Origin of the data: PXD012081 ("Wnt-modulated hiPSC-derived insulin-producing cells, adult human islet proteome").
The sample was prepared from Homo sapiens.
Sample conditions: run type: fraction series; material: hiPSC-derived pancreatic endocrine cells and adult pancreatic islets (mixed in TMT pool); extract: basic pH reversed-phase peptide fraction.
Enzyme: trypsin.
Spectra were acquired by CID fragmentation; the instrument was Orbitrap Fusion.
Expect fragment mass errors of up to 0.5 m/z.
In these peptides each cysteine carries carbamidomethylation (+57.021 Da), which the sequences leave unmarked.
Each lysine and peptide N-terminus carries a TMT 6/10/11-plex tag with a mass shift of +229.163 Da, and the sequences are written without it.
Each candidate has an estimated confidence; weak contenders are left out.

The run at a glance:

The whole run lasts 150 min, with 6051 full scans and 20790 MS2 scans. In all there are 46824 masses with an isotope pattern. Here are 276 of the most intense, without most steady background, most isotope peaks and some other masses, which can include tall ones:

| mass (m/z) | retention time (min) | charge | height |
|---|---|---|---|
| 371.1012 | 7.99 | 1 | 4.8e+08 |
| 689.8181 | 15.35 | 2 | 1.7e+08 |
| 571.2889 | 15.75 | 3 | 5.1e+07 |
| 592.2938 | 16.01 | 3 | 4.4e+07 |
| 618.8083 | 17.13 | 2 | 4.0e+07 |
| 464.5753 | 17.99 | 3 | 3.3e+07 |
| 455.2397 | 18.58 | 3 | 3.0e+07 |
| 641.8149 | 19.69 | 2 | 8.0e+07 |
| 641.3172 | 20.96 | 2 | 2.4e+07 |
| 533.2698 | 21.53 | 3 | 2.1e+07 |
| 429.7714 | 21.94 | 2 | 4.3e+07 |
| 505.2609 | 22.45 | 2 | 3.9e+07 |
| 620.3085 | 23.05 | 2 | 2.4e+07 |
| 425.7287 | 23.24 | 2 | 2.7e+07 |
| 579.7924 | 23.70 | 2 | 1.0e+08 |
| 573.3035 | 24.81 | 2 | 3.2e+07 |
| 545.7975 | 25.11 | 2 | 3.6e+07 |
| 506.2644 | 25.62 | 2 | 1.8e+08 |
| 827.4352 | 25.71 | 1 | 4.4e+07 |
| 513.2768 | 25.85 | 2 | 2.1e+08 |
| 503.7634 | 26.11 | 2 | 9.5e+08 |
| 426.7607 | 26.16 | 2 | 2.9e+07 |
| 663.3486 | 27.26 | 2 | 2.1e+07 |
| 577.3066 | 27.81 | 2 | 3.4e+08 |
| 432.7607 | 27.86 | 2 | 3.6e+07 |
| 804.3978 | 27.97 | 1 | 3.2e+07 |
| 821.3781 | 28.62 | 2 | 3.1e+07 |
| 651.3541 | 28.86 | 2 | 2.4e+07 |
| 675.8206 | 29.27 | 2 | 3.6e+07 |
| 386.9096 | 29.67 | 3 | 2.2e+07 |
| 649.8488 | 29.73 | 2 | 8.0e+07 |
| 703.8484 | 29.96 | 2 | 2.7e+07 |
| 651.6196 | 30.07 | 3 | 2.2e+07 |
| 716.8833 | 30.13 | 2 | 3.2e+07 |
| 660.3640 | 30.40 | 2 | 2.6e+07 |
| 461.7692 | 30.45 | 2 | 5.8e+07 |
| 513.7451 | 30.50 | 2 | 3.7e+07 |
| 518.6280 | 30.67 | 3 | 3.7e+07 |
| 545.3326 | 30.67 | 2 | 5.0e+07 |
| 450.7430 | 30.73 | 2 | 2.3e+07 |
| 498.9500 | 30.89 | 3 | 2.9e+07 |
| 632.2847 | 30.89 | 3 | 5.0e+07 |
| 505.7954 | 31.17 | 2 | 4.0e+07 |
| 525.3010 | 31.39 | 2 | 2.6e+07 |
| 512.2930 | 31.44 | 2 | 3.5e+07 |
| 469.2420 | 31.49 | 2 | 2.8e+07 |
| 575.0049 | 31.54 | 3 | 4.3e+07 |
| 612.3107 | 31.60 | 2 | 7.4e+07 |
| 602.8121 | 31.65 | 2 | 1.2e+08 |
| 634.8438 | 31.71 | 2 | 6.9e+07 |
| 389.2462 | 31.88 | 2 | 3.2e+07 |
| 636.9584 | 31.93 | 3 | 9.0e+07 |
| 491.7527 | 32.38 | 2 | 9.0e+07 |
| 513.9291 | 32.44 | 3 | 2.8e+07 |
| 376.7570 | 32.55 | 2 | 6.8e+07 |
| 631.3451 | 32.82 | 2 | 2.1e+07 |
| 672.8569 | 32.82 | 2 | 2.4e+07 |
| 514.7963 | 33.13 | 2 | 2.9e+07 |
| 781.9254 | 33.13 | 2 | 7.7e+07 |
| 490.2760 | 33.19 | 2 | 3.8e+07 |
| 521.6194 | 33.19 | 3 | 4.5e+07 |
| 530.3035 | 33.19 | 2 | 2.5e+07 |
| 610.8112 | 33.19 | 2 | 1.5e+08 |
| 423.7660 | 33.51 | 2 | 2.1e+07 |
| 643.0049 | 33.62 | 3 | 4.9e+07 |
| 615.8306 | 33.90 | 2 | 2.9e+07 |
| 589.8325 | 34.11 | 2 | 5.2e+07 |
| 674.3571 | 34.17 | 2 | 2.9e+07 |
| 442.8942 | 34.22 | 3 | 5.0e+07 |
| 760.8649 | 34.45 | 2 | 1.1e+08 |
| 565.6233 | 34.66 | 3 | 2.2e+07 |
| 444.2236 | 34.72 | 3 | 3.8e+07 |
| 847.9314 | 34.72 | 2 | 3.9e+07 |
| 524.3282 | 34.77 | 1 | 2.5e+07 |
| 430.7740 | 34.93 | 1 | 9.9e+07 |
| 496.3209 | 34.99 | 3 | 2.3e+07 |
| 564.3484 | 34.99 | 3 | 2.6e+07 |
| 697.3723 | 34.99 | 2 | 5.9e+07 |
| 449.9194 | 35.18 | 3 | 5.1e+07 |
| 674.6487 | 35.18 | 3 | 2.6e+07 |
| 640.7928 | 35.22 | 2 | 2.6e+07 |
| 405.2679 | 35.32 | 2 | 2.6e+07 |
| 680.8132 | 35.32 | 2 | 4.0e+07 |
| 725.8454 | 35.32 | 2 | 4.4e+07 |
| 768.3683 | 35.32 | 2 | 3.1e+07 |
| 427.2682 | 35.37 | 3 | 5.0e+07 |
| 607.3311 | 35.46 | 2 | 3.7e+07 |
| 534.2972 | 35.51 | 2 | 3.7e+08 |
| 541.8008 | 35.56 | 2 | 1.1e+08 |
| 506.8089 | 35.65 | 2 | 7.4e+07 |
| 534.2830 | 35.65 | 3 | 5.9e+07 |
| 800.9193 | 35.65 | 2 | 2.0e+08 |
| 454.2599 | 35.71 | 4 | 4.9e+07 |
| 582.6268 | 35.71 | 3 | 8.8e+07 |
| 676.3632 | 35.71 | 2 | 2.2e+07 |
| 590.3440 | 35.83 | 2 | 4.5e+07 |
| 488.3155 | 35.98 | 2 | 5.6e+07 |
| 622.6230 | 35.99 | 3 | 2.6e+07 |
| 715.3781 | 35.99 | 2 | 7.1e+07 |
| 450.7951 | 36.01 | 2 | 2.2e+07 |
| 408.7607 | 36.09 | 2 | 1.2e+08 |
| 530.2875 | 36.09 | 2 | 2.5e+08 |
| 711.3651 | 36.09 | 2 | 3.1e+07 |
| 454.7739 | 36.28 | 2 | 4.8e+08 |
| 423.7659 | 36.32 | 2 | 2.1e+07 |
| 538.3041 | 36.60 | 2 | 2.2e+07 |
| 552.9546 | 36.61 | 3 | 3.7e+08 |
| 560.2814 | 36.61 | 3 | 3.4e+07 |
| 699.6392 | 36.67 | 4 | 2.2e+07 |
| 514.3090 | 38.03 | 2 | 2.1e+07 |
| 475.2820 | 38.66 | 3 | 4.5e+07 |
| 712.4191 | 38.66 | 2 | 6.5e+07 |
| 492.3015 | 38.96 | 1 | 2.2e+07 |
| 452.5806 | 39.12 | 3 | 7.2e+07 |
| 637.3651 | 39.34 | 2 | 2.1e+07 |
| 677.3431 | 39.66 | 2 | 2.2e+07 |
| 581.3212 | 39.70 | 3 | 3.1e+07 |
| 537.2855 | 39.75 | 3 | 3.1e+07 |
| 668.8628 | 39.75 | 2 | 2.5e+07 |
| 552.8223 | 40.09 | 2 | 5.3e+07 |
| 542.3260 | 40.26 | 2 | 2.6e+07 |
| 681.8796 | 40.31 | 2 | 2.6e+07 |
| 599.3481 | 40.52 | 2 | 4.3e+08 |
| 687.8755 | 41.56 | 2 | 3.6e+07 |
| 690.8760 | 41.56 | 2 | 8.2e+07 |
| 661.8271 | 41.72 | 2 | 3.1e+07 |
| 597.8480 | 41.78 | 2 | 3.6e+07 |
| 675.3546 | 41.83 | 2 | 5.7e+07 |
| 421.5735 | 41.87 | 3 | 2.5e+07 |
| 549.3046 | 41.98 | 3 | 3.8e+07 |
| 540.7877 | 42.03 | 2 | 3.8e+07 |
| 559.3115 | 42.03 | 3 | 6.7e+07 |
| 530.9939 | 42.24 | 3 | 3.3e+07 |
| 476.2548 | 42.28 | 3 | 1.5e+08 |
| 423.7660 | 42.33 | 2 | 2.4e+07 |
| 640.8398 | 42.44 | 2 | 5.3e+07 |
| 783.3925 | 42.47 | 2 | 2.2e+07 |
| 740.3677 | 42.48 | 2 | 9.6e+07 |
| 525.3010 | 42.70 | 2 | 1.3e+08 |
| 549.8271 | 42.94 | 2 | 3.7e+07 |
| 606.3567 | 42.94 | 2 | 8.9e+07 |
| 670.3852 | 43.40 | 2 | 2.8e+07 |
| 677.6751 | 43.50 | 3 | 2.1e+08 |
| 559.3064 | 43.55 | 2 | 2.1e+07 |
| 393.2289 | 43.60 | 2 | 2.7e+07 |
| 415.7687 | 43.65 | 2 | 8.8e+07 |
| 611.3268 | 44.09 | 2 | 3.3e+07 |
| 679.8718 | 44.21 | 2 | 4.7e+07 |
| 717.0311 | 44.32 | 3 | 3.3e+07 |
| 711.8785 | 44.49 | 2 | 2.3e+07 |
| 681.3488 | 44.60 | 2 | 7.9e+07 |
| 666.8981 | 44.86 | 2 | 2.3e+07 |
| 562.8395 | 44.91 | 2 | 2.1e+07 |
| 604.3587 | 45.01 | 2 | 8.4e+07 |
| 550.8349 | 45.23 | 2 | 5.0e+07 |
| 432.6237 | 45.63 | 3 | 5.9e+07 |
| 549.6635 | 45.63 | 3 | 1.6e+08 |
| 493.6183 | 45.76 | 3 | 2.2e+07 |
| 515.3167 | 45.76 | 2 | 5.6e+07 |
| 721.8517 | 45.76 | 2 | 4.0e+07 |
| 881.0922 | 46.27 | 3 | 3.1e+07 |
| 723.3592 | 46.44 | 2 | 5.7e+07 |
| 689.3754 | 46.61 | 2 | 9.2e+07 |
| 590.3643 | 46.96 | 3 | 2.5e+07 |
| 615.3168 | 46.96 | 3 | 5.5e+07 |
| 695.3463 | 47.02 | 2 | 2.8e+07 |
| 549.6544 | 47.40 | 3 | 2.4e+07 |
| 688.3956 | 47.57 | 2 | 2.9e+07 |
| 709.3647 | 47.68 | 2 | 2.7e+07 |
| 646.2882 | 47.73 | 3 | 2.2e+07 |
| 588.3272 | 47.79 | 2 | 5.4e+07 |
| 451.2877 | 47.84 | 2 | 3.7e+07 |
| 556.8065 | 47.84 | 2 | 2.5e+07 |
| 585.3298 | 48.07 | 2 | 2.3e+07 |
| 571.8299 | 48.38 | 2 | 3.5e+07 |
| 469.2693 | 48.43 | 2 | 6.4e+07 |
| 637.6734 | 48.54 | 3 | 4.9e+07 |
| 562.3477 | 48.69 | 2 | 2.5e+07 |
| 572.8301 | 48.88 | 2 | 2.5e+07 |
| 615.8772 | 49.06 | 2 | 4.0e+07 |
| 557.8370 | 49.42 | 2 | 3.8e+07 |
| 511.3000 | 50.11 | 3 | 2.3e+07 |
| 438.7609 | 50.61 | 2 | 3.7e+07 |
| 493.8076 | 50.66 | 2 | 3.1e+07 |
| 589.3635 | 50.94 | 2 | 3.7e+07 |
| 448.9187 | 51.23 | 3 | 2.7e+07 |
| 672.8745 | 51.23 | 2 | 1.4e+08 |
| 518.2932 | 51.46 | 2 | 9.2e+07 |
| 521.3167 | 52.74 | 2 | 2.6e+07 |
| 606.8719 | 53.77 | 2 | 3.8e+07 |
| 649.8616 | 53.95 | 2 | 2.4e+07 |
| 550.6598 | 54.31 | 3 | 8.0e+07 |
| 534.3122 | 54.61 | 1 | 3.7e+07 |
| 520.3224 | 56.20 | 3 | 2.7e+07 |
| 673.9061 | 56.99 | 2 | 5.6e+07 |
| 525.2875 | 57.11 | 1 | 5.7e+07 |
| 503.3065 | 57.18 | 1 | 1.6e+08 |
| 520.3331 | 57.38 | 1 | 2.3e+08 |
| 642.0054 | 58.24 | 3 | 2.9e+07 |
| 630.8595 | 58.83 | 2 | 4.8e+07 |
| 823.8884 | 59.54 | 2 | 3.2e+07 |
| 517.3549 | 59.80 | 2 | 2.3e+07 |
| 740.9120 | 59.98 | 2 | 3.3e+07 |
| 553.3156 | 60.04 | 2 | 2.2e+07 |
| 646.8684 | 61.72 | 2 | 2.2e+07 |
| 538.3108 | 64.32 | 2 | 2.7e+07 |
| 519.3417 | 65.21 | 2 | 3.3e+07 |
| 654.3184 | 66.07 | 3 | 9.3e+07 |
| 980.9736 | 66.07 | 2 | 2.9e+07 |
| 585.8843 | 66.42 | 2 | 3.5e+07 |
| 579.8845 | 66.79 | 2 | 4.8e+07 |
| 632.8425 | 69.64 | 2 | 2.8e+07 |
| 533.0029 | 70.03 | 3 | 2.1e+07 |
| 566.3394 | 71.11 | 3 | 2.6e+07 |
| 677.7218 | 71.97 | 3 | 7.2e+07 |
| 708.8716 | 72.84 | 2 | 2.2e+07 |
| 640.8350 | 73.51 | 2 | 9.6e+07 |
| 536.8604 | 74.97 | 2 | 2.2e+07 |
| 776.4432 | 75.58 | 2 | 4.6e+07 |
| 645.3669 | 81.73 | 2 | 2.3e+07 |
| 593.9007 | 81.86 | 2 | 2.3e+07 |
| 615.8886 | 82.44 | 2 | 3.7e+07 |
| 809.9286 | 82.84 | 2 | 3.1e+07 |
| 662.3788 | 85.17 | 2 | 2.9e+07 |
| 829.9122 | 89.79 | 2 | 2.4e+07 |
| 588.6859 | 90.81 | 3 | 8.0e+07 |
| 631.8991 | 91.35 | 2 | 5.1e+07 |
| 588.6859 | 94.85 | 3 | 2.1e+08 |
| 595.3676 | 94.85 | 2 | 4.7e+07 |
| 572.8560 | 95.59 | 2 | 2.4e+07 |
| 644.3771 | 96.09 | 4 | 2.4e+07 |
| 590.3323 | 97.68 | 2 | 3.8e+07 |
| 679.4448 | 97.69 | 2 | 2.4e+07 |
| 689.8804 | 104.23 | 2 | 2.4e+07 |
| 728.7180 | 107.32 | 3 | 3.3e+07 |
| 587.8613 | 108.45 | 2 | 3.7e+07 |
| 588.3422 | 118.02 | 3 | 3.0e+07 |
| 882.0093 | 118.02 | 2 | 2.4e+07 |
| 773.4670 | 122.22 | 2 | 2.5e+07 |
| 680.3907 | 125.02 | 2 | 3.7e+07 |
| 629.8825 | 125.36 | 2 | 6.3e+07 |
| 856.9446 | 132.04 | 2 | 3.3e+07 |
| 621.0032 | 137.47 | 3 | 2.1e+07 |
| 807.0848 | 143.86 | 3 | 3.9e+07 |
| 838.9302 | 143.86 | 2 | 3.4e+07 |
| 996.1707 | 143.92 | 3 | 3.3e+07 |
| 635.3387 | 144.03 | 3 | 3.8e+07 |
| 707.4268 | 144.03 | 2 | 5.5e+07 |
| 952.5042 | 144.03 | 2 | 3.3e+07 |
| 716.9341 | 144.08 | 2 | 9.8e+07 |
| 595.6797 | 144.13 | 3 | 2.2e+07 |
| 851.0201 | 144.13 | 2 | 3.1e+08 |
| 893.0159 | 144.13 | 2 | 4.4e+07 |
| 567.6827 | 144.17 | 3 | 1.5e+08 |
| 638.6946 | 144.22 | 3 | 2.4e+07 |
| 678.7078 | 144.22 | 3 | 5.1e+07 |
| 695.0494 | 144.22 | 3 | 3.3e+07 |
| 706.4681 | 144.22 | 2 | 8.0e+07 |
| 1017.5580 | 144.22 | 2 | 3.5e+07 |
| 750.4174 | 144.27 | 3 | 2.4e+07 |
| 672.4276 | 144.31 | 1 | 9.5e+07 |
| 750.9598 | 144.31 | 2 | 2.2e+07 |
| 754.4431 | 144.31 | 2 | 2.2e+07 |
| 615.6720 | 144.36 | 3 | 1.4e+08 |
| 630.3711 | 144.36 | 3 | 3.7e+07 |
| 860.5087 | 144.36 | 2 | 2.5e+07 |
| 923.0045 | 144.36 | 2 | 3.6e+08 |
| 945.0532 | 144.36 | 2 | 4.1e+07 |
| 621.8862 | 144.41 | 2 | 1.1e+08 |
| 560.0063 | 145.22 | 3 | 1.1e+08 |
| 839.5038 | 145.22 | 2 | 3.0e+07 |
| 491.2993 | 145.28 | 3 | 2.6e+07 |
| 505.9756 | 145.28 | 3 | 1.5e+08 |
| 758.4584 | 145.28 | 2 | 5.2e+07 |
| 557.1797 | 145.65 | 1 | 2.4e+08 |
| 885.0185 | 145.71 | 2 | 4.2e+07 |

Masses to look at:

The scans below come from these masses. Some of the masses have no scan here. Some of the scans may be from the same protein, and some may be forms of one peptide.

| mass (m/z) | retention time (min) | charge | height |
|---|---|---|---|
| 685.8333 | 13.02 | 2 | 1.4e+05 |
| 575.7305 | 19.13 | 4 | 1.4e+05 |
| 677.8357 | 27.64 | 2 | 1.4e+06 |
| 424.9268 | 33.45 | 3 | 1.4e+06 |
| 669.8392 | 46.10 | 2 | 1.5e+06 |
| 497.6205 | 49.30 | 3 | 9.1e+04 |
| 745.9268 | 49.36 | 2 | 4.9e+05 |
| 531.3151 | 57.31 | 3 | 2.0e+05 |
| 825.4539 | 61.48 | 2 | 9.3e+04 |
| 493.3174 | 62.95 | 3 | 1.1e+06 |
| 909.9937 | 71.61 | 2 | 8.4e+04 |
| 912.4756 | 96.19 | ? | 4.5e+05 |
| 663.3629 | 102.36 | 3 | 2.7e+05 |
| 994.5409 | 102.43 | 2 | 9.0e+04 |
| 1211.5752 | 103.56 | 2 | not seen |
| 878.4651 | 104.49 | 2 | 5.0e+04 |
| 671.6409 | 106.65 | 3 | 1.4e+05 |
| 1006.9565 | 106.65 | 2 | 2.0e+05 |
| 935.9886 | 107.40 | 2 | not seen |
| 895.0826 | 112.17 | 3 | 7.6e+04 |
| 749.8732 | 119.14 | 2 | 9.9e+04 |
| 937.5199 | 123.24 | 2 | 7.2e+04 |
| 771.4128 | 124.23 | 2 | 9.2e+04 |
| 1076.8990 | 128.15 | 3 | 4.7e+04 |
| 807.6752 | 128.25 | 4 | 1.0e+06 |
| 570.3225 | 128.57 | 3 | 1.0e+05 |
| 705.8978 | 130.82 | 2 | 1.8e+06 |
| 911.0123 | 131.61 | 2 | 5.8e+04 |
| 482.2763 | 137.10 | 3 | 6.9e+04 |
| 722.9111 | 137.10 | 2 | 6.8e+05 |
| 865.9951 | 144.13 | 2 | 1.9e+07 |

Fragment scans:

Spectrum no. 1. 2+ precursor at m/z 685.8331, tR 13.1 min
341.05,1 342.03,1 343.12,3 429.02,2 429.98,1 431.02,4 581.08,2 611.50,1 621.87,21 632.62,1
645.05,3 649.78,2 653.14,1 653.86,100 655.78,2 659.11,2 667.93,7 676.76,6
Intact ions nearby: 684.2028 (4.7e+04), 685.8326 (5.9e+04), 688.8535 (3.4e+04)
ID: QSLM(ox)EM(ox)QSR (0.60)
From: Optineurin (OPTN, Q96CV9), if the peptide is right
Labelled peaks:
676.76  precursor-H2O++

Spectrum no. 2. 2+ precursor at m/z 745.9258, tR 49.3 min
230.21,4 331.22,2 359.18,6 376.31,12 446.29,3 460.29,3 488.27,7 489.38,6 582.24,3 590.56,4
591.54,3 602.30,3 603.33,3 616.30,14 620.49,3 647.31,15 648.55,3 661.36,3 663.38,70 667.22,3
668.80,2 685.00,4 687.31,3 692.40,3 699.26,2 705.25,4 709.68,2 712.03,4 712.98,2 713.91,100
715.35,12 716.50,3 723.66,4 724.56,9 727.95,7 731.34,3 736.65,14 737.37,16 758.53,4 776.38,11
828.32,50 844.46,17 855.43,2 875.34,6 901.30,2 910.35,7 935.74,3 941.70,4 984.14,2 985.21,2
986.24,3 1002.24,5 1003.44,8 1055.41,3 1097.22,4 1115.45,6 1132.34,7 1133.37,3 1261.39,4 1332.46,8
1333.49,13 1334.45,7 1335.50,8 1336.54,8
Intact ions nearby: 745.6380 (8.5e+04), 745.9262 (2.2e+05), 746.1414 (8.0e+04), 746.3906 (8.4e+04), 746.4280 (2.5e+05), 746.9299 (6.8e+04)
ID: EEQVEGTIK (0.99)
From: Dystonin (DST, Q03001)
Labelled peaks:
376.31  y1
647.31  y4
776.38  y5
875.34  y6
1003.44  y7
488.27  b2
616.30  b3
715.35  b4
844.46  b5
901.30  b6
1002.24  b7
758.53  y5-H2O
331.22  a1
460.29  a2
687.31  a4
736.65  precursor-H2O++
716.50  b4 isotope

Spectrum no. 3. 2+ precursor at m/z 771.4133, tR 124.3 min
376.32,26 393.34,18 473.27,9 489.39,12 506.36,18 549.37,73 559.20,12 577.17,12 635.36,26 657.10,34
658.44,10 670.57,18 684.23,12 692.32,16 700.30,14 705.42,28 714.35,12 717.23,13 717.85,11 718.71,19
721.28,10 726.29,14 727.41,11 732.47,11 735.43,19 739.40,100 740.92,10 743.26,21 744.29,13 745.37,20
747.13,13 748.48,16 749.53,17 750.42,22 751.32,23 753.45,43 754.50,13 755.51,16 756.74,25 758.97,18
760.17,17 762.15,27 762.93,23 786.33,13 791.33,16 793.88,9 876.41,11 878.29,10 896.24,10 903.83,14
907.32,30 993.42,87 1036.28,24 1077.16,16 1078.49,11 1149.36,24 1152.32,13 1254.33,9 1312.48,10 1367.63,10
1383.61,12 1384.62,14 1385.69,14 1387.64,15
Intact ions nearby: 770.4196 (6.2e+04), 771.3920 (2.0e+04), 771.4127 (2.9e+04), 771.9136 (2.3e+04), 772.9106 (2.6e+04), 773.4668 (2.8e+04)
ID: YIEGVSDFNLR (0.99)
From: Actin-binding protein IPP (IPP, Q9Y573)
Labelled peaks:
549.37  y4
751.32  y6
376.32  y6++
907.32  y8
1036.28  y9
1149.36  y10
393.34  b1
506.36  b2
635.36  b3
692.32  b4
791.33  b5
878.29  b6
993.42  b7
1367.63  b10

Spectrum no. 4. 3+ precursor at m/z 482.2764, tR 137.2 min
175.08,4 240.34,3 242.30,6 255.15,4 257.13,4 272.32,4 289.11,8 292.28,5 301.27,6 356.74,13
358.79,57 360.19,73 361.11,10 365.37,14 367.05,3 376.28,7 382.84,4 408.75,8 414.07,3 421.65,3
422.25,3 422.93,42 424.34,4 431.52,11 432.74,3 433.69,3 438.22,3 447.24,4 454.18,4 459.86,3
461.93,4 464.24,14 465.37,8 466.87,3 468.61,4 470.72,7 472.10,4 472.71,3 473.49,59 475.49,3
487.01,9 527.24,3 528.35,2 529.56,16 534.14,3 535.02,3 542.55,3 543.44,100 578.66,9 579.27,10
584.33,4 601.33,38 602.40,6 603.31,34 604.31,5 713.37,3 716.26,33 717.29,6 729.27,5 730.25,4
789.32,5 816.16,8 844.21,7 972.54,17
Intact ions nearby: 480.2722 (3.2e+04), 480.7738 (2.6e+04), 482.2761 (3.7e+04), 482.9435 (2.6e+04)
ID: LEMLQQIANR (0.99)
From: Dystonin (DST, Q03001)
Labelled peaks:
175.08  y1
289.11  y2
360.19  y3
601.33  y5
301.27  y5++
365.37  y6++
603.31  b3
716.26  b4
358.79  b4++
422.93  b5++
972.54  b6
543.44  b7++
579.27  b8++
584.33  y5-NH3
487.01  b6++ or y8++
361.11  y3 isotope
602.40  y5 isotope
604.31  b3 isotope
717.29  b4 isotope

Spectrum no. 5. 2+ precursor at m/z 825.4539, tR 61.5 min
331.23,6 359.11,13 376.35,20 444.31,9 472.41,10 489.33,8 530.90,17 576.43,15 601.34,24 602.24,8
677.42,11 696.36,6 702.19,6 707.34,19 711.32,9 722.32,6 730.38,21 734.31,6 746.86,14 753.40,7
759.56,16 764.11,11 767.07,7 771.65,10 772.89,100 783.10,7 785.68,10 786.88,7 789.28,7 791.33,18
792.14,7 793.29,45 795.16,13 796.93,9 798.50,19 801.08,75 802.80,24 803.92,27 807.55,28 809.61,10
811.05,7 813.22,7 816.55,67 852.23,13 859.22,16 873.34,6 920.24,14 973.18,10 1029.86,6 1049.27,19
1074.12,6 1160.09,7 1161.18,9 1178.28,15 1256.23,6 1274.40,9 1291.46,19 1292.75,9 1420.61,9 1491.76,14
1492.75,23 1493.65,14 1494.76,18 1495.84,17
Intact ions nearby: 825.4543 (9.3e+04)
ID: ELEEENTSLK (0.99)
From: Pericentrin (PCNT, O95613)
Labelled peaks:
376.35  y1
489.33  y2
576.43  y3
677.42  y4
791.33  y5
920.24  y6
1049.27  y7
1178.28  y8
1291.46  y9
359.11  b1
601.34  b3
730.38  b4
859.22  b5
973.18  b6
1074.12  b7
1274.40  b9
331.23  a1
444.31  a2
702.19  a4
816.55  precursor-H2O++
602.24  b3 isotope
792.14  y5 isotope

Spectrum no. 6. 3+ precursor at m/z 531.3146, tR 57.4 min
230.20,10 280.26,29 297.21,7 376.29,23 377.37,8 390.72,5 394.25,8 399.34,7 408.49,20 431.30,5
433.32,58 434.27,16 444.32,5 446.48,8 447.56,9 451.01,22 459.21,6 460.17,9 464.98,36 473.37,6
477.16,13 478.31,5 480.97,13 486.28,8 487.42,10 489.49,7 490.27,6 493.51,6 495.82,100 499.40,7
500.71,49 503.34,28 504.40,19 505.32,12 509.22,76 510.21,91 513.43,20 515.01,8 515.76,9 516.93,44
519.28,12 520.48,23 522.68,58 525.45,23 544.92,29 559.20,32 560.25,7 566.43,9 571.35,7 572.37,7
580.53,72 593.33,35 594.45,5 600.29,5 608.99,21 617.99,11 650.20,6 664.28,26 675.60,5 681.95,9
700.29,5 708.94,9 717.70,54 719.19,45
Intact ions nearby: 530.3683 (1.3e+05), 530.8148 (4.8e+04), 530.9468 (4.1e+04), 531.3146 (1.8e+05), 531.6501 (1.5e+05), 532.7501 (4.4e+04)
ID: RTLQSLACGK (0.95)
From: Cullin-4B (CUL4B, Q13620) (or a close relative)
Labelled peaks:
376.29  y1
433.32  y2
593.33  y3
664.28  y4
487.42  b2
408.49  b5++
464.98  b6++
500.71  b7++
580.53  b8++
608.99  b9++
572.37  a3
525.45  precursor-H2O+++
377.37  y1 isotope
434.27  y2 isotope
594.45  y3 isotope

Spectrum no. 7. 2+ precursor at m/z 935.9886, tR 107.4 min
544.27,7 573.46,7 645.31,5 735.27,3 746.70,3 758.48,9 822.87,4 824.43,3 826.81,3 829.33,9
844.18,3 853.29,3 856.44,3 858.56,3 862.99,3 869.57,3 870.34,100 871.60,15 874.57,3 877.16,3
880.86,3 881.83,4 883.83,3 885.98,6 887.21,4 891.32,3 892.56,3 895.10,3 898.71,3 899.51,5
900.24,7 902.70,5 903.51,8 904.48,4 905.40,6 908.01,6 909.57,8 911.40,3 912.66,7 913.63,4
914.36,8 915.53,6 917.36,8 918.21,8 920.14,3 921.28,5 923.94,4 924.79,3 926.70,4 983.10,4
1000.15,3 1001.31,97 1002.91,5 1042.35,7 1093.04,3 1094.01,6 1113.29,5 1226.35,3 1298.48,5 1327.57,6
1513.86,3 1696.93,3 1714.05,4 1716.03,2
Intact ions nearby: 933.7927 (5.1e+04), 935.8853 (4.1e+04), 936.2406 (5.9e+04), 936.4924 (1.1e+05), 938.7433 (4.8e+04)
ID: GAGETLAGDPAEVLGER (0.99)
From: Serine/threonine-protein kinase LMTK3 (LMTK3, Q96Q04)
Labelled peaks:
870.34  y8
1042.35  y10
1113.29  y11
1327.57  y13
544.27  b4
645.31  b5
758.48  b6
829.33  b7
1001.31  b9
1298.48  b12
1696.93  b16
853.29  y8-NH3

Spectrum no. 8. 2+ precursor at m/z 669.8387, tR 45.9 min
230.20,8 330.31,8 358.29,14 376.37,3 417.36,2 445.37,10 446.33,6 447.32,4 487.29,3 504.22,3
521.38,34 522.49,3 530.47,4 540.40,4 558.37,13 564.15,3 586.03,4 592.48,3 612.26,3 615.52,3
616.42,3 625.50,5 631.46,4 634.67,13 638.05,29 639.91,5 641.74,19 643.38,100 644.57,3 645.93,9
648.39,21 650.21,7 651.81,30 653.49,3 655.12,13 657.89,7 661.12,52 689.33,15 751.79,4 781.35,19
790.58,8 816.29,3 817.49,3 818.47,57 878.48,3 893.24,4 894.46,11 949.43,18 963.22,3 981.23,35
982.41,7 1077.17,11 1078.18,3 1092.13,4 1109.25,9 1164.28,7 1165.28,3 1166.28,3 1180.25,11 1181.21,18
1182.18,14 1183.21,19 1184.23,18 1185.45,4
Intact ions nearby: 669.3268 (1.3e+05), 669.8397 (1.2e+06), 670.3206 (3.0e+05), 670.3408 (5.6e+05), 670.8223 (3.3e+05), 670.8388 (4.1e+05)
ID: QSLMEMQSR (0.99)
From: Optineurin (OPTN, Q96CV9)
Labelled peaks:
521.38  y4
650.21  y5
781.35  y6
894.46  y7
981.23  y8
358.29  b1
445.37  b2
558.37  b3
689.33  b4
818.47  b5
949.43  b6
504.22  y4-NH3
540.40  b3-H2O
330.31  a1
417.36  a2
530.47  a3
661.12  precursor-H2O++
522.49  y4 isotope
982.41  y8 isotope

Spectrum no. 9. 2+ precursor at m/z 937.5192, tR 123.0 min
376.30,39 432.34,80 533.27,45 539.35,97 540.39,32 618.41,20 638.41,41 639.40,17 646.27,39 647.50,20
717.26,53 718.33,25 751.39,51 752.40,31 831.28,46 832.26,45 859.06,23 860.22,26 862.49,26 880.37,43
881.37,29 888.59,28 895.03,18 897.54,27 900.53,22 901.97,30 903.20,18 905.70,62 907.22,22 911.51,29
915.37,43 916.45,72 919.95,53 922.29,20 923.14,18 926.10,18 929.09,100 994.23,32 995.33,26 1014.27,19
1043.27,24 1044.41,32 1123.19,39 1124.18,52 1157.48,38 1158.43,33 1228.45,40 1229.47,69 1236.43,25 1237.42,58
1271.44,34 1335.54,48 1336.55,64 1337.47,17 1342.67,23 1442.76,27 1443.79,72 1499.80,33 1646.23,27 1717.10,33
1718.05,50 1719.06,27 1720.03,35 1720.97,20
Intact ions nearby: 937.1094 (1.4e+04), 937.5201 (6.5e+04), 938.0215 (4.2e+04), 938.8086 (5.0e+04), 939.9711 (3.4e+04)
ID: SDTIANYELVYK (0.99)
From: Receptor-type tyrosine-protein phosphatase delta (PTPRD, P23468)
Labelled peaks:
376.30  y1
539.35  y2
638.41  y3
751.39  y4
880.37  y5
1043.27  y6
1157.48  y7
1228.45  y8
1442.76  y10
432.34  b2
533.27  b3
646.27  b4
717.26  b5
831.28  b6
994.23  b7
1236.43  b9
1335.54  b10
862.49  y5-H2O
618.41  a4
540.39  y2 isotope
639.40  y3 isotope
718.33  b5 isotope
752.40  y4 isotope
881.37  y5 isotope
1158.43  y7 isotope

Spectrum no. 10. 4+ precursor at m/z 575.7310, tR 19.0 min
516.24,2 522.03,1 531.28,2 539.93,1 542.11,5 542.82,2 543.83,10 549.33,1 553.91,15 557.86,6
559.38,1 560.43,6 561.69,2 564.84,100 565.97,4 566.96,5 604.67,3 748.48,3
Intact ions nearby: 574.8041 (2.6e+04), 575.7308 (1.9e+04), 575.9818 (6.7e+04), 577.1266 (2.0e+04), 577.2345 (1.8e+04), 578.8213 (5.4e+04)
ID: not identified

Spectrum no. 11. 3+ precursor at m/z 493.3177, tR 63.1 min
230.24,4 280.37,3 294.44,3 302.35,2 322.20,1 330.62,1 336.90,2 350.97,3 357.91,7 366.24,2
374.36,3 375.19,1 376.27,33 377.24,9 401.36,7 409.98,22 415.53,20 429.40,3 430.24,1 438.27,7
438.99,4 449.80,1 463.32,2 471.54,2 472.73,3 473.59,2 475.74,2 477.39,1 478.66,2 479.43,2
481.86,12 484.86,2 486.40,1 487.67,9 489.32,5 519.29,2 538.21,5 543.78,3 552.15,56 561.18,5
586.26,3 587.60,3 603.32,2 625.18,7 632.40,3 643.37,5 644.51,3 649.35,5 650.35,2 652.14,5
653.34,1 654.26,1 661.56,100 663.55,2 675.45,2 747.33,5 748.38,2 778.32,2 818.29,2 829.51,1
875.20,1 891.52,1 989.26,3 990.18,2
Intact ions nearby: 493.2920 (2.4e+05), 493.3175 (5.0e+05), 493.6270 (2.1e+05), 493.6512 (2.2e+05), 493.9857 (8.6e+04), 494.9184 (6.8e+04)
ID: KSGSRQK (0.80)
From: Cyclic GMP-AMP synthase (CGAS, Q8N884), if the peptide is right
Labelled peaks:
376.27  y1
747.33  y4
374.36  y4++
587.60  b1
409.98  b4++
552.15  b6++
643.37  y3-NH3
377.24  y1 isotope
748.38  y4 isotope

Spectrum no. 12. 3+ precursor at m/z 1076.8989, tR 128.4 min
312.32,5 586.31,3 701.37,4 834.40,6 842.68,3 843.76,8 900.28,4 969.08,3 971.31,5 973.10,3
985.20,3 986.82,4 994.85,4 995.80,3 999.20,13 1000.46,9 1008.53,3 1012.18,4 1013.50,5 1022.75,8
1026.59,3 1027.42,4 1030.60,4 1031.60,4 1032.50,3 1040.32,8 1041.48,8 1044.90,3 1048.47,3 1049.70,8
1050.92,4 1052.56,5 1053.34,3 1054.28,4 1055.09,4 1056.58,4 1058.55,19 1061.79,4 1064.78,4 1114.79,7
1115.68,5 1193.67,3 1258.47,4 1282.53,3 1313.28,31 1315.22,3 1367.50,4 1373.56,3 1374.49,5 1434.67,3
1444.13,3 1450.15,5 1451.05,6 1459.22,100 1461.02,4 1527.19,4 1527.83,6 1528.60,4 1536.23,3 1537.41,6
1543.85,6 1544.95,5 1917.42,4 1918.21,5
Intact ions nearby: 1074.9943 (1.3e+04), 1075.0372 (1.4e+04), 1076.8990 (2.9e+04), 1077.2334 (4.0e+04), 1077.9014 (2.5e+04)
ID: LNEQEGVPSVFNPPPSRPLQVNTADHR via the M+1 peak (0.90)
From: FAS-associated factor 2 (FAF2, Q96CS3)
Labelled peaks:
312.32  y2
900.28  y16++
1022.75  y18++
586.31  b3
1543.85  b12
1315.22  b22++
1459.22  b25++
1544.95  b12 isotope

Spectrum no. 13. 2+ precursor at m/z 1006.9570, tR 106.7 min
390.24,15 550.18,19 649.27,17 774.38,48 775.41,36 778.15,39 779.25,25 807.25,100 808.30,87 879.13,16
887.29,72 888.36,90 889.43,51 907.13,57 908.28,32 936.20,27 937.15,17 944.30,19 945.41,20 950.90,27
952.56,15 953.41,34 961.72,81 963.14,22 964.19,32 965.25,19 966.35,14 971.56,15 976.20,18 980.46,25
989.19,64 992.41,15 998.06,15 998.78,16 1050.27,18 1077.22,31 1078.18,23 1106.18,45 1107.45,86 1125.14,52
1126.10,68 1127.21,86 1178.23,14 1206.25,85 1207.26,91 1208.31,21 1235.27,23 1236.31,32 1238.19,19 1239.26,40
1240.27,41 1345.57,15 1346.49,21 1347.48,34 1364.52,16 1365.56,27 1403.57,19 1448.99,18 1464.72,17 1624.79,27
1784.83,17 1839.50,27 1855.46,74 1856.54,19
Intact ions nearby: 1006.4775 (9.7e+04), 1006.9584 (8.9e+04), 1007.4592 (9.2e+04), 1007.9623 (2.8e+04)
ID: CCVEEGLEPVCFER (0.99)
From: Flavin-containing monooxygenase 5 (FMO5, P49326)
Labelled peaks:
807.25  y6
1106.18  y9
1235.27  y10
1364.52  y11
550.18  b2
649.27  b3
778.15  b4
907.13  b5
964.19  b6
1077.22  b7
1206.25  b8
1346.49  y11-H2O
879.13  a5
1178.23  a8
936.20  y7 or a6
998.06  precursor-H2O++
779.25  b4 isotope
908.28  b5 isotope
965.25  b6 isotope
1078.18  b7 isotope

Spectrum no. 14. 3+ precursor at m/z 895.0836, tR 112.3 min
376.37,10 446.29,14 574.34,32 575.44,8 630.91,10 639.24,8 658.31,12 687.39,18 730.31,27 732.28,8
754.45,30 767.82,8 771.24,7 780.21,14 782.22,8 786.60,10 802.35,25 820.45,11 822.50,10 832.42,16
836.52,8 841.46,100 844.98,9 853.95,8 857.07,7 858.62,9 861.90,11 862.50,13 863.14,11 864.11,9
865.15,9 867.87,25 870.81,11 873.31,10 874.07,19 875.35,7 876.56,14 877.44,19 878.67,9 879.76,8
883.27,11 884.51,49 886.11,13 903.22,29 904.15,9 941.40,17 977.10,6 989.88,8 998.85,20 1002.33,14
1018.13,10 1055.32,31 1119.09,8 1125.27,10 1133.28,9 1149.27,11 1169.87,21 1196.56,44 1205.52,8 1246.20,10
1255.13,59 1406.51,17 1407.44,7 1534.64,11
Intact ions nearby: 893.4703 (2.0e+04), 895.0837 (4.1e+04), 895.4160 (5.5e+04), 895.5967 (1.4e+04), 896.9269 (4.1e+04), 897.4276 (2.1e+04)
ID: DNGDVCQDCIQM(ox)VTDIQTAVR (0.99)
From: Prosaposin (PSAP, P07602)
Labelled peaks:
446.29  y4
574.34  y5
687.39  y6
802.35  y7
639.24  y11++
730.31  b5
1133.28  b8
1406.51  b10
1534.64  b11
767.82  b11++
841.46  b12++
941.40  b14++
998.85  b15++
1055.32  b16++
1205.52  b19++
1255.13  b20++
873.31  b6-NH3
832.42  b12-H2O++
989.88  b15-H2O++
1196.56  b19-H2O++
1246.20  b20-H2O++
1169.87  b18++ or y20++
1407.44  b10 isotope

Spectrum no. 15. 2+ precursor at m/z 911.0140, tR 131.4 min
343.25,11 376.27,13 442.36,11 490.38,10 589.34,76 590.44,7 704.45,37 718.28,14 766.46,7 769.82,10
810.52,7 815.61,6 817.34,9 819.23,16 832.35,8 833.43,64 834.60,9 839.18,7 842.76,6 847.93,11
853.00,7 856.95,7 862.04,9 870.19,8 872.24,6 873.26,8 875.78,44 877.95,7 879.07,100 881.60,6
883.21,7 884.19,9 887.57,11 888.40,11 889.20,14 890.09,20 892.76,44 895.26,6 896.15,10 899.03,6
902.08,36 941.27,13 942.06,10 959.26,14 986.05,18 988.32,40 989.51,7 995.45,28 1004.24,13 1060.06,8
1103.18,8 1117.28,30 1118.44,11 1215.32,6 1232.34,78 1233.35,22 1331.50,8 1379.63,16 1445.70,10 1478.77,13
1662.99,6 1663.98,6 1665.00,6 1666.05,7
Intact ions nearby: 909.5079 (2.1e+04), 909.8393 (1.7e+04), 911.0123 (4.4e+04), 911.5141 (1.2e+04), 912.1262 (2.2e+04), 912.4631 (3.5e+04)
ID: IVFEDGNIN(deam)VNK (0.70) or IVFEDGNINVN(deam)K (0.15)
From: Dihydropyrimidinase-related protein 1 (CRMP1, Q14194)
Labelled peaks for the leading candidate:
376.27  y1
490.38  y2
704.45  y4
817.34  y5
988.32  y7
1232.34  y9
1379.63  y10
1478.77  y11
343.25  b1
442.36  b2
718.28  b4
833.43  b5
1004.24  b7
1117.28  b8
1331.50  b10
1445.70  b11
872.24  b6-H2O
589.34  y3 or b3
902.08  precursor-H2O++
834.60  b5 isotope
989.51  y7 isotope
1118.44  b8 isotope
1233.35  y9 isotope

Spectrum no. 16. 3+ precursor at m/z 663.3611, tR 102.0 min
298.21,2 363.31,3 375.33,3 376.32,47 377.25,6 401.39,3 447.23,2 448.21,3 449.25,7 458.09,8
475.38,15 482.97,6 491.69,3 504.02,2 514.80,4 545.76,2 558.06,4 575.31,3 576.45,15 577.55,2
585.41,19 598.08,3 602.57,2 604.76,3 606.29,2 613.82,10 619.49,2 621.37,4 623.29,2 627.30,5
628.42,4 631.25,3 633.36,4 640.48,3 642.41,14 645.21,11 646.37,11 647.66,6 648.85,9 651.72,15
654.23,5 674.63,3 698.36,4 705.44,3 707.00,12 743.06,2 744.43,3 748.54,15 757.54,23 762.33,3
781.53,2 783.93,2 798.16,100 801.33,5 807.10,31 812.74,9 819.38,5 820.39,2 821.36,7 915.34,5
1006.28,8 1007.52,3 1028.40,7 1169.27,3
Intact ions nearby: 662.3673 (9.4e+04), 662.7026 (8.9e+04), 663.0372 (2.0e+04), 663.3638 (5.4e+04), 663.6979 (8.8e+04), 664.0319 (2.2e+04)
ID: VYESIGQYGGETVK (0.99)
From: Protein PALS1 (PALS1, Q8N3R9)
Labelled peaks:
376.32  y1
475.38  y2
576.45  y3
705.44  y4
621.37  b3
585.41  b8++
613.82  b9++
642.41  b10++
707.00  b11++
757.54  b12++
807.10  b13++
744.43  y5-H2O
748.54  b12-H2O++
798.16  b13-H2O++
377.25  y1 isotope
577.55  y3 isotope

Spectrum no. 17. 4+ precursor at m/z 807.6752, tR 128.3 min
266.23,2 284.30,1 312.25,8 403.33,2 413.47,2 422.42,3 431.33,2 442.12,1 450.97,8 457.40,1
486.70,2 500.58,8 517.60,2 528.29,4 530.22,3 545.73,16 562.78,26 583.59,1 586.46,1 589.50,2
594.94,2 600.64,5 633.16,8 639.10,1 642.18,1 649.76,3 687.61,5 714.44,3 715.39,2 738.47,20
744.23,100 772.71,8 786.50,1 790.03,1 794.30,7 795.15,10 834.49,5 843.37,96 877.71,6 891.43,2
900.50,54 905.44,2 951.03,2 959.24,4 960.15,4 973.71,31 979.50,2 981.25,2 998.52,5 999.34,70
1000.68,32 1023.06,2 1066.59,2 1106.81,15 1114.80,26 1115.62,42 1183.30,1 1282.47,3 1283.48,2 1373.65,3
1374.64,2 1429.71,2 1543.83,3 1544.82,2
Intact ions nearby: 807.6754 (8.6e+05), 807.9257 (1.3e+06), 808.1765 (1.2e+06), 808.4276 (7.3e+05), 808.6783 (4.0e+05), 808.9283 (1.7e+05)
ID: LNEQEGVPSVFNPPPSRPLQVNTADHR (0.99)
From: FAS-associated factor 2 (FAF2, Q96CS3)
Labelled peaks:
312.25  y2
530.22  y14+++
562.78  y15+++
600.64  y16+++
973.71  y17++
1023.06  y18++
1066.59  y19++
1114.80  y20++
714.44  b4
999.34  b7
500.58  b7++
1282.47  b10
1543.83  b12
843.37  b5 or y15++
1283.48  b10 isotope
1544.82  b12 isotope

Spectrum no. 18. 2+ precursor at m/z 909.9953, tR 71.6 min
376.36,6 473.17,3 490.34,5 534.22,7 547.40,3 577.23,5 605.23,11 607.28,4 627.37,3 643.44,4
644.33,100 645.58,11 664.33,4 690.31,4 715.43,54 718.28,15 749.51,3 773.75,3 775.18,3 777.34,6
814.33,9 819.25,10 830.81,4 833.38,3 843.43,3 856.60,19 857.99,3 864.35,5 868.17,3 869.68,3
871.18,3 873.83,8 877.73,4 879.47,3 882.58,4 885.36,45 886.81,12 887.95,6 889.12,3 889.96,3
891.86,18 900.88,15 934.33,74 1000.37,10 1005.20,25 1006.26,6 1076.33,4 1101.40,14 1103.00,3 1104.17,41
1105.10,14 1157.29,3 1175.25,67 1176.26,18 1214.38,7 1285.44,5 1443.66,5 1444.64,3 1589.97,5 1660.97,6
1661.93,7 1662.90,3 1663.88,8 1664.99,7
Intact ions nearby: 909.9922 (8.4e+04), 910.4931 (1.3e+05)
ID: SGCALTDAVAPGNK (0.99)
From: Ribosome quality control complex subunit TCF25 (TCF25, Q9BQ70)
Labelled peaks:
490.34  y2
644.33  y4
715.43  y5
814.33  y6
885.36  y7
1000.37  y8
1101.40  y9
1285.44  y11
643.44  y11++
534.22  b3
605.23  b4
718.28  b5
819.25  b6
934.33  b7
1005.20  b8
1104.17  b9
1175.25  b10
1443.66  b13
473.17  y2-NH3
1157.29  b10-H2O
577.23  a4
690.31  a5
1076.33  a9
900.88  precursor-H2O++
1006.26  b8 isotope
1105.10  b9 isotope
1176.26  b10 isotope
1444.64  b13 isotope

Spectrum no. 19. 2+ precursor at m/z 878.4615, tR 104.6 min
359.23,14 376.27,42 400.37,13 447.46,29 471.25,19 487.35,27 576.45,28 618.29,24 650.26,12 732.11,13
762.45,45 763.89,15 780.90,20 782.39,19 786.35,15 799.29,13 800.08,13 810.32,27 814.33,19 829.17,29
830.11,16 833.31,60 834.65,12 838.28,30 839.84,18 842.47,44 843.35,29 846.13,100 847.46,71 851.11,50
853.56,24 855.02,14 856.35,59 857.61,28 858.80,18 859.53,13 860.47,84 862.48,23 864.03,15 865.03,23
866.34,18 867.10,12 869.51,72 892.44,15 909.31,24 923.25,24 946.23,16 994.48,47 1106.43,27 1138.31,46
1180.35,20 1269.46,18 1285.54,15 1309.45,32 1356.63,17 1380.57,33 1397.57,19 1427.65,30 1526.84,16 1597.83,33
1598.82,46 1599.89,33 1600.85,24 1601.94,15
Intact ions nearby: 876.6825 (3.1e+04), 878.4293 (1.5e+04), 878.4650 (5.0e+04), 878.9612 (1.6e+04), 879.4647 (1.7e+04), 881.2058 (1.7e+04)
ID: EQYCLAWEAK (0.99)
From: Transmembrane and coiled-coil domain-containing protein 4 (TMCO4, Q5TGY1)
Labelled peaks:
376.27  y1
447.46  y2
576.45  y3
762.45  y4
833.31  y5
1106.43  y7
1269.46  y8
1397.57  y9
359.23  b1
487.35  b2
650.26  b3
810.32  b4
923.25  b5
994.48  b6
1309.45  b8
1380.57  b9
782.39  a4
869.51  precursor-H2O++

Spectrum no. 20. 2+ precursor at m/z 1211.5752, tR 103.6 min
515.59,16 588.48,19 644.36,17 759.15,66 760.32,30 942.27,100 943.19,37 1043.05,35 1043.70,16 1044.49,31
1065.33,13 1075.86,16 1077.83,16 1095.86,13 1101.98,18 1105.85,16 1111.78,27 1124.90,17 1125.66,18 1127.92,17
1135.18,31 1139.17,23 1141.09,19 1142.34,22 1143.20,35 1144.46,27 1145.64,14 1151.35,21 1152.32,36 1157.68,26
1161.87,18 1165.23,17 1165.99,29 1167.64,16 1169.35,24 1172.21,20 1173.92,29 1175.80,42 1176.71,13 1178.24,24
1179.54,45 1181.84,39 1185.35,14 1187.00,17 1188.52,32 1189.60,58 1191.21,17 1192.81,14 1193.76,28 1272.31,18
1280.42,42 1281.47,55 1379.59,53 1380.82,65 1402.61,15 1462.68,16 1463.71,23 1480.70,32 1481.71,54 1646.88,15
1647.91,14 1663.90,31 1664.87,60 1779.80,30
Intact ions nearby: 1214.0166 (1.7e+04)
ID: ITAEDCTMEVTPGAEIQDGR (0.90)
From: Pre-mRNA 3'-end-processing factor FIP1 (FIP1L1, Q6UN15)
Labelled peaks:
942.27  y9
1043.05  y10
1142.34  y11
1402.61  y13
1663.90  y15
644.36  b4
759.15  b5
1151.35  b8
1280.42  b9
1379.59  b10
1480.70  b11
1462.68  b11-H2O
760.32  b5 isotope
943.19  y9 isotope

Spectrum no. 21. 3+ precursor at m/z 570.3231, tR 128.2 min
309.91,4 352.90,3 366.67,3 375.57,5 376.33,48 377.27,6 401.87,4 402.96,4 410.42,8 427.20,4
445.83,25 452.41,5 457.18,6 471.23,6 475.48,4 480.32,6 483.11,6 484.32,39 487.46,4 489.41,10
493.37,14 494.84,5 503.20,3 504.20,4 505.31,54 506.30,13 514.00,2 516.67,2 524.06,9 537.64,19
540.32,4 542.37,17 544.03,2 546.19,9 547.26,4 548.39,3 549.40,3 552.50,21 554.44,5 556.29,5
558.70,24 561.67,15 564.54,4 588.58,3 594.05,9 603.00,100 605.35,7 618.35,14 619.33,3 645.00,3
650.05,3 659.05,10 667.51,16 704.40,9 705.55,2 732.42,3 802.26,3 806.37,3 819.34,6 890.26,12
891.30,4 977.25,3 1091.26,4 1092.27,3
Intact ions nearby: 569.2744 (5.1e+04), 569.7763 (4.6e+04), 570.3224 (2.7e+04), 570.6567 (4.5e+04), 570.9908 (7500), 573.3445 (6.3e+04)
ID: VFEVN(deam)ASNLEK (0.95)
From: Leucine--tRNA ligase, cytoplasmic (LARS1, Q9P2J5)
Labelled peaks:
376.33  y1
505.31  y2
618.35  y3
732.42  y4
503.20  y7++
605.35  b3
704.40  b4
489.41  b7++
546.19  b8++
603.00  b9++
667.51  b10++
594.05  b9-H2O++
445.83  y6++ or b6++
890.26  b6 or y6
377.27  y1 isotope
506.30  y2 isotope
619.33  y3 isotope
705.55  b4 isotope

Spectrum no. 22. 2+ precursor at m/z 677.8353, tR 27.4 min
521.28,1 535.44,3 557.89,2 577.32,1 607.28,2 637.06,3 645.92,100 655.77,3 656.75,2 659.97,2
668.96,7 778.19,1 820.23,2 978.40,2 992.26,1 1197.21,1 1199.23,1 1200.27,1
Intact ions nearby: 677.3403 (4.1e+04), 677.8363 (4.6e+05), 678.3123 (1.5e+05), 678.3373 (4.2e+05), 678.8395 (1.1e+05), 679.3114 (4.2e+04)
ID: QSLM(ox)EMQSR (0.80) or QSLMEM(ox)QSR (0.05)
From: Optineurin (OPTN, Q96CV9)
Labelled peaks for the leading candidate:
668.96  precursor-H2O++

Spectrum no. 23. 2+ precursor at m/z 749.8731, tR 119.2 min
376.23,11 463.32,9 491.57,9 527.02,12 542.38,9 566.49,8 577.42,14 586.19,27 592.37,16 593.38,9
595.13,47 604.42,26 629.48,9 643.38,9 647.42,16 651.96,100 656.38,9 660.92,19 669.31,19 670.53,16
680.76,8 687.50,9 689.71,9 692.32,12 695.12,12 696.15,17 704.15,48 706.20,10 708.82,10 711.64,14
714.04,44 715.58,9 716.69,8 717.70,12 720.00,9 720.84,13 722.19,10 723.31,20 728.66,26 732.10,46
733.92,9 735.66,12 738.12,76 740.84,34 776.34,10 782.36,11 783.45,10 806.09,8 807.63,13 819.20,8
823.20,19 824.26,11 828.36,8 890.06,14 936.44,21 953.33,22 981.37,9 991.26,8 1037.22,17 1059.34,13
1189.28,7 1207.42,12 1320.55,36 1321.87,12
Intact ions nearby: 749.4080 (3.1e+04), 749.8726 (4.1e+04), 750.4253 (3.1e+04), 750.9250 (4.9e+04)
ID: AQLSFNTDTLC (0.90)
From: ATP-binding cassette sub-family A member 2 (ABCA2, Q9BZC7)
Labelled peaks:
723.31  y6
542.38  b3
629.48  b4
776.34  b5
991.26  b7
1207.42  b9
1320.55  b10
706.20  y6-NH3
1189.28  b9-H2O
740.84  precursor-H2O++

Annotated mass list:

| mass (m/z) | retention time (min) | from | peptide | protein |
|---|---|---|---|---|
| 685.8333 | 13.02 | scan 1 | QSLM(ox)EM(ox)QSR (uncertain) | OPTN, if the peptide is right |
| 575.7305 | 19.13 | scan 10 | unknown | - |
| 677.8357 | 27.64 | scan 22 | QSLM(ox)EMQSR (site uncertain) | OPTN |
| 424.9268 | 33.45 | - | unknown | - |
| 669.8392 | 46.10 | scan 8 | QSLMEMQSR | OPTN |
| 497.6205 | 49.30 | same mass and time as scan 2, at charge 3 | EEQVEGTIK | DST |
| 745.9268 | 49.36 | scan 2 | EEQVEGTIK | DST |
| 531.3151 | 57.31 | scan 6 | RTLQSLACGK | CUL4B (or a close relative) |
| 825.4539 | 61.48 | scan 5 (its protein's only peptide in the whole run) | ELEEENTSLK | PCNT (rests on one peptide) |
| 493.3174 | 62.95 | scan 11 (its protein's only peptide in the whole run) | KSGSRQK (uncertain) | CGAS, if the peptide is right (rests on one peptide) |
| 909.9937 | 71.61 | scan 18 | SGCALTDAVAPGNK | TCF25 |
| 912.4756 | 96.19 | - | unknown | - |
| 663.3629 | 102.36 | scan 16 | VYESIGQYGGETVK | PALS1 |
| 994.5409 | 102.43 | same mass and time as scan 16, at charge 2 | VYESIGQYGGETVK | PALS1 |
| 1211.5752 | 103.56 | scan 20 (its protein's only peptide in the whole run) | ITAEDCTMEVTPGAEIQDGR | FIP1L1 (rests on one peptide) |
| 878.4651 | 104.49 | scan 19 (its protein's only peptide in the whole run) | EQYCLAWEAK | TMCO4 (rests on one peptide) |
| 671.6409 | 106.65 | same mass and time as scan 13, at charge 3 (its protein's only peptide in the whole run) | CCVEEGLEPVCFER | FMO5 (rests on one peptide) |
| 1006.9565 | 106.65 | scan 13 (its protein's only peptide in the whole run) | CCVEEGLEPVCFER | FMO5 (rests on one peptide) |
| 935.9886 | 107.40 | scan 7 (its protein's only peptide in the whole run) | GAGETLAGDPAEVLGER | LMTK3 (rests on one peptide) |
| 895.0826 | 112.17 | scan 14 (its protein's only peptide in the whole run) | DNGDVCQDCIQM(ox)VTDIQTAVR | PSAP (rests on one peptide) |
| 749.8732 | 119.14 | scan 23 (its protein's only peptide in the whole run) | AQLSFNTDTLC | ABCA2 (rests on one peptide) |
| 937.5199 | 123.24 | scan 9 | SDTIANYELVYK | PTPRD |
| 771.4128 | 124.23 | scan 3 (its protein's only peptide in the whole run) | YIEGVSDFNLR | IPP (rests on one peptide) |
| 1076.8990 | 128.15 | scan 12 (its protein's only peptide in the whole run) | LNEQEGVPSVFNPPPSRPLQVNTADHR via the M+1 peak | FAF2 (rests on one peptide) |
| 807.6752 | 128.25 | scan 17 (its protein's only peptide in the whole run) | LNEQEGVPSVFNPPPSRPLQVNTADHR | FAF2 (rests on one peptide) |
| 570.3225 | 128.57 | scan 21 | VFEVN(deam)ASNLEK | LARS1 |
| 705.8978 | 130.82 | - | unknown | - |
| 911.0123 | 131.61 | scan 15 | IVFEDGNIN(deam)VNK (site uncertain) | CRMP1 |
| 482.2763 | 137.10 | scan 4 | LEMLQQIANR | DST |
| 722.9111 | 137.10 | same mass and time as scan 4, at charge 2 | LEMLQQIANR | DST |
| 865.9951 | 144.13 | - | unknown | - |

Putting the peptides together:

- Scans 2 and 4: 2 peptides of Dystonin (DST, Q03001). These scans cover residues 383-392 and 5273-5281 of its 7570 residues.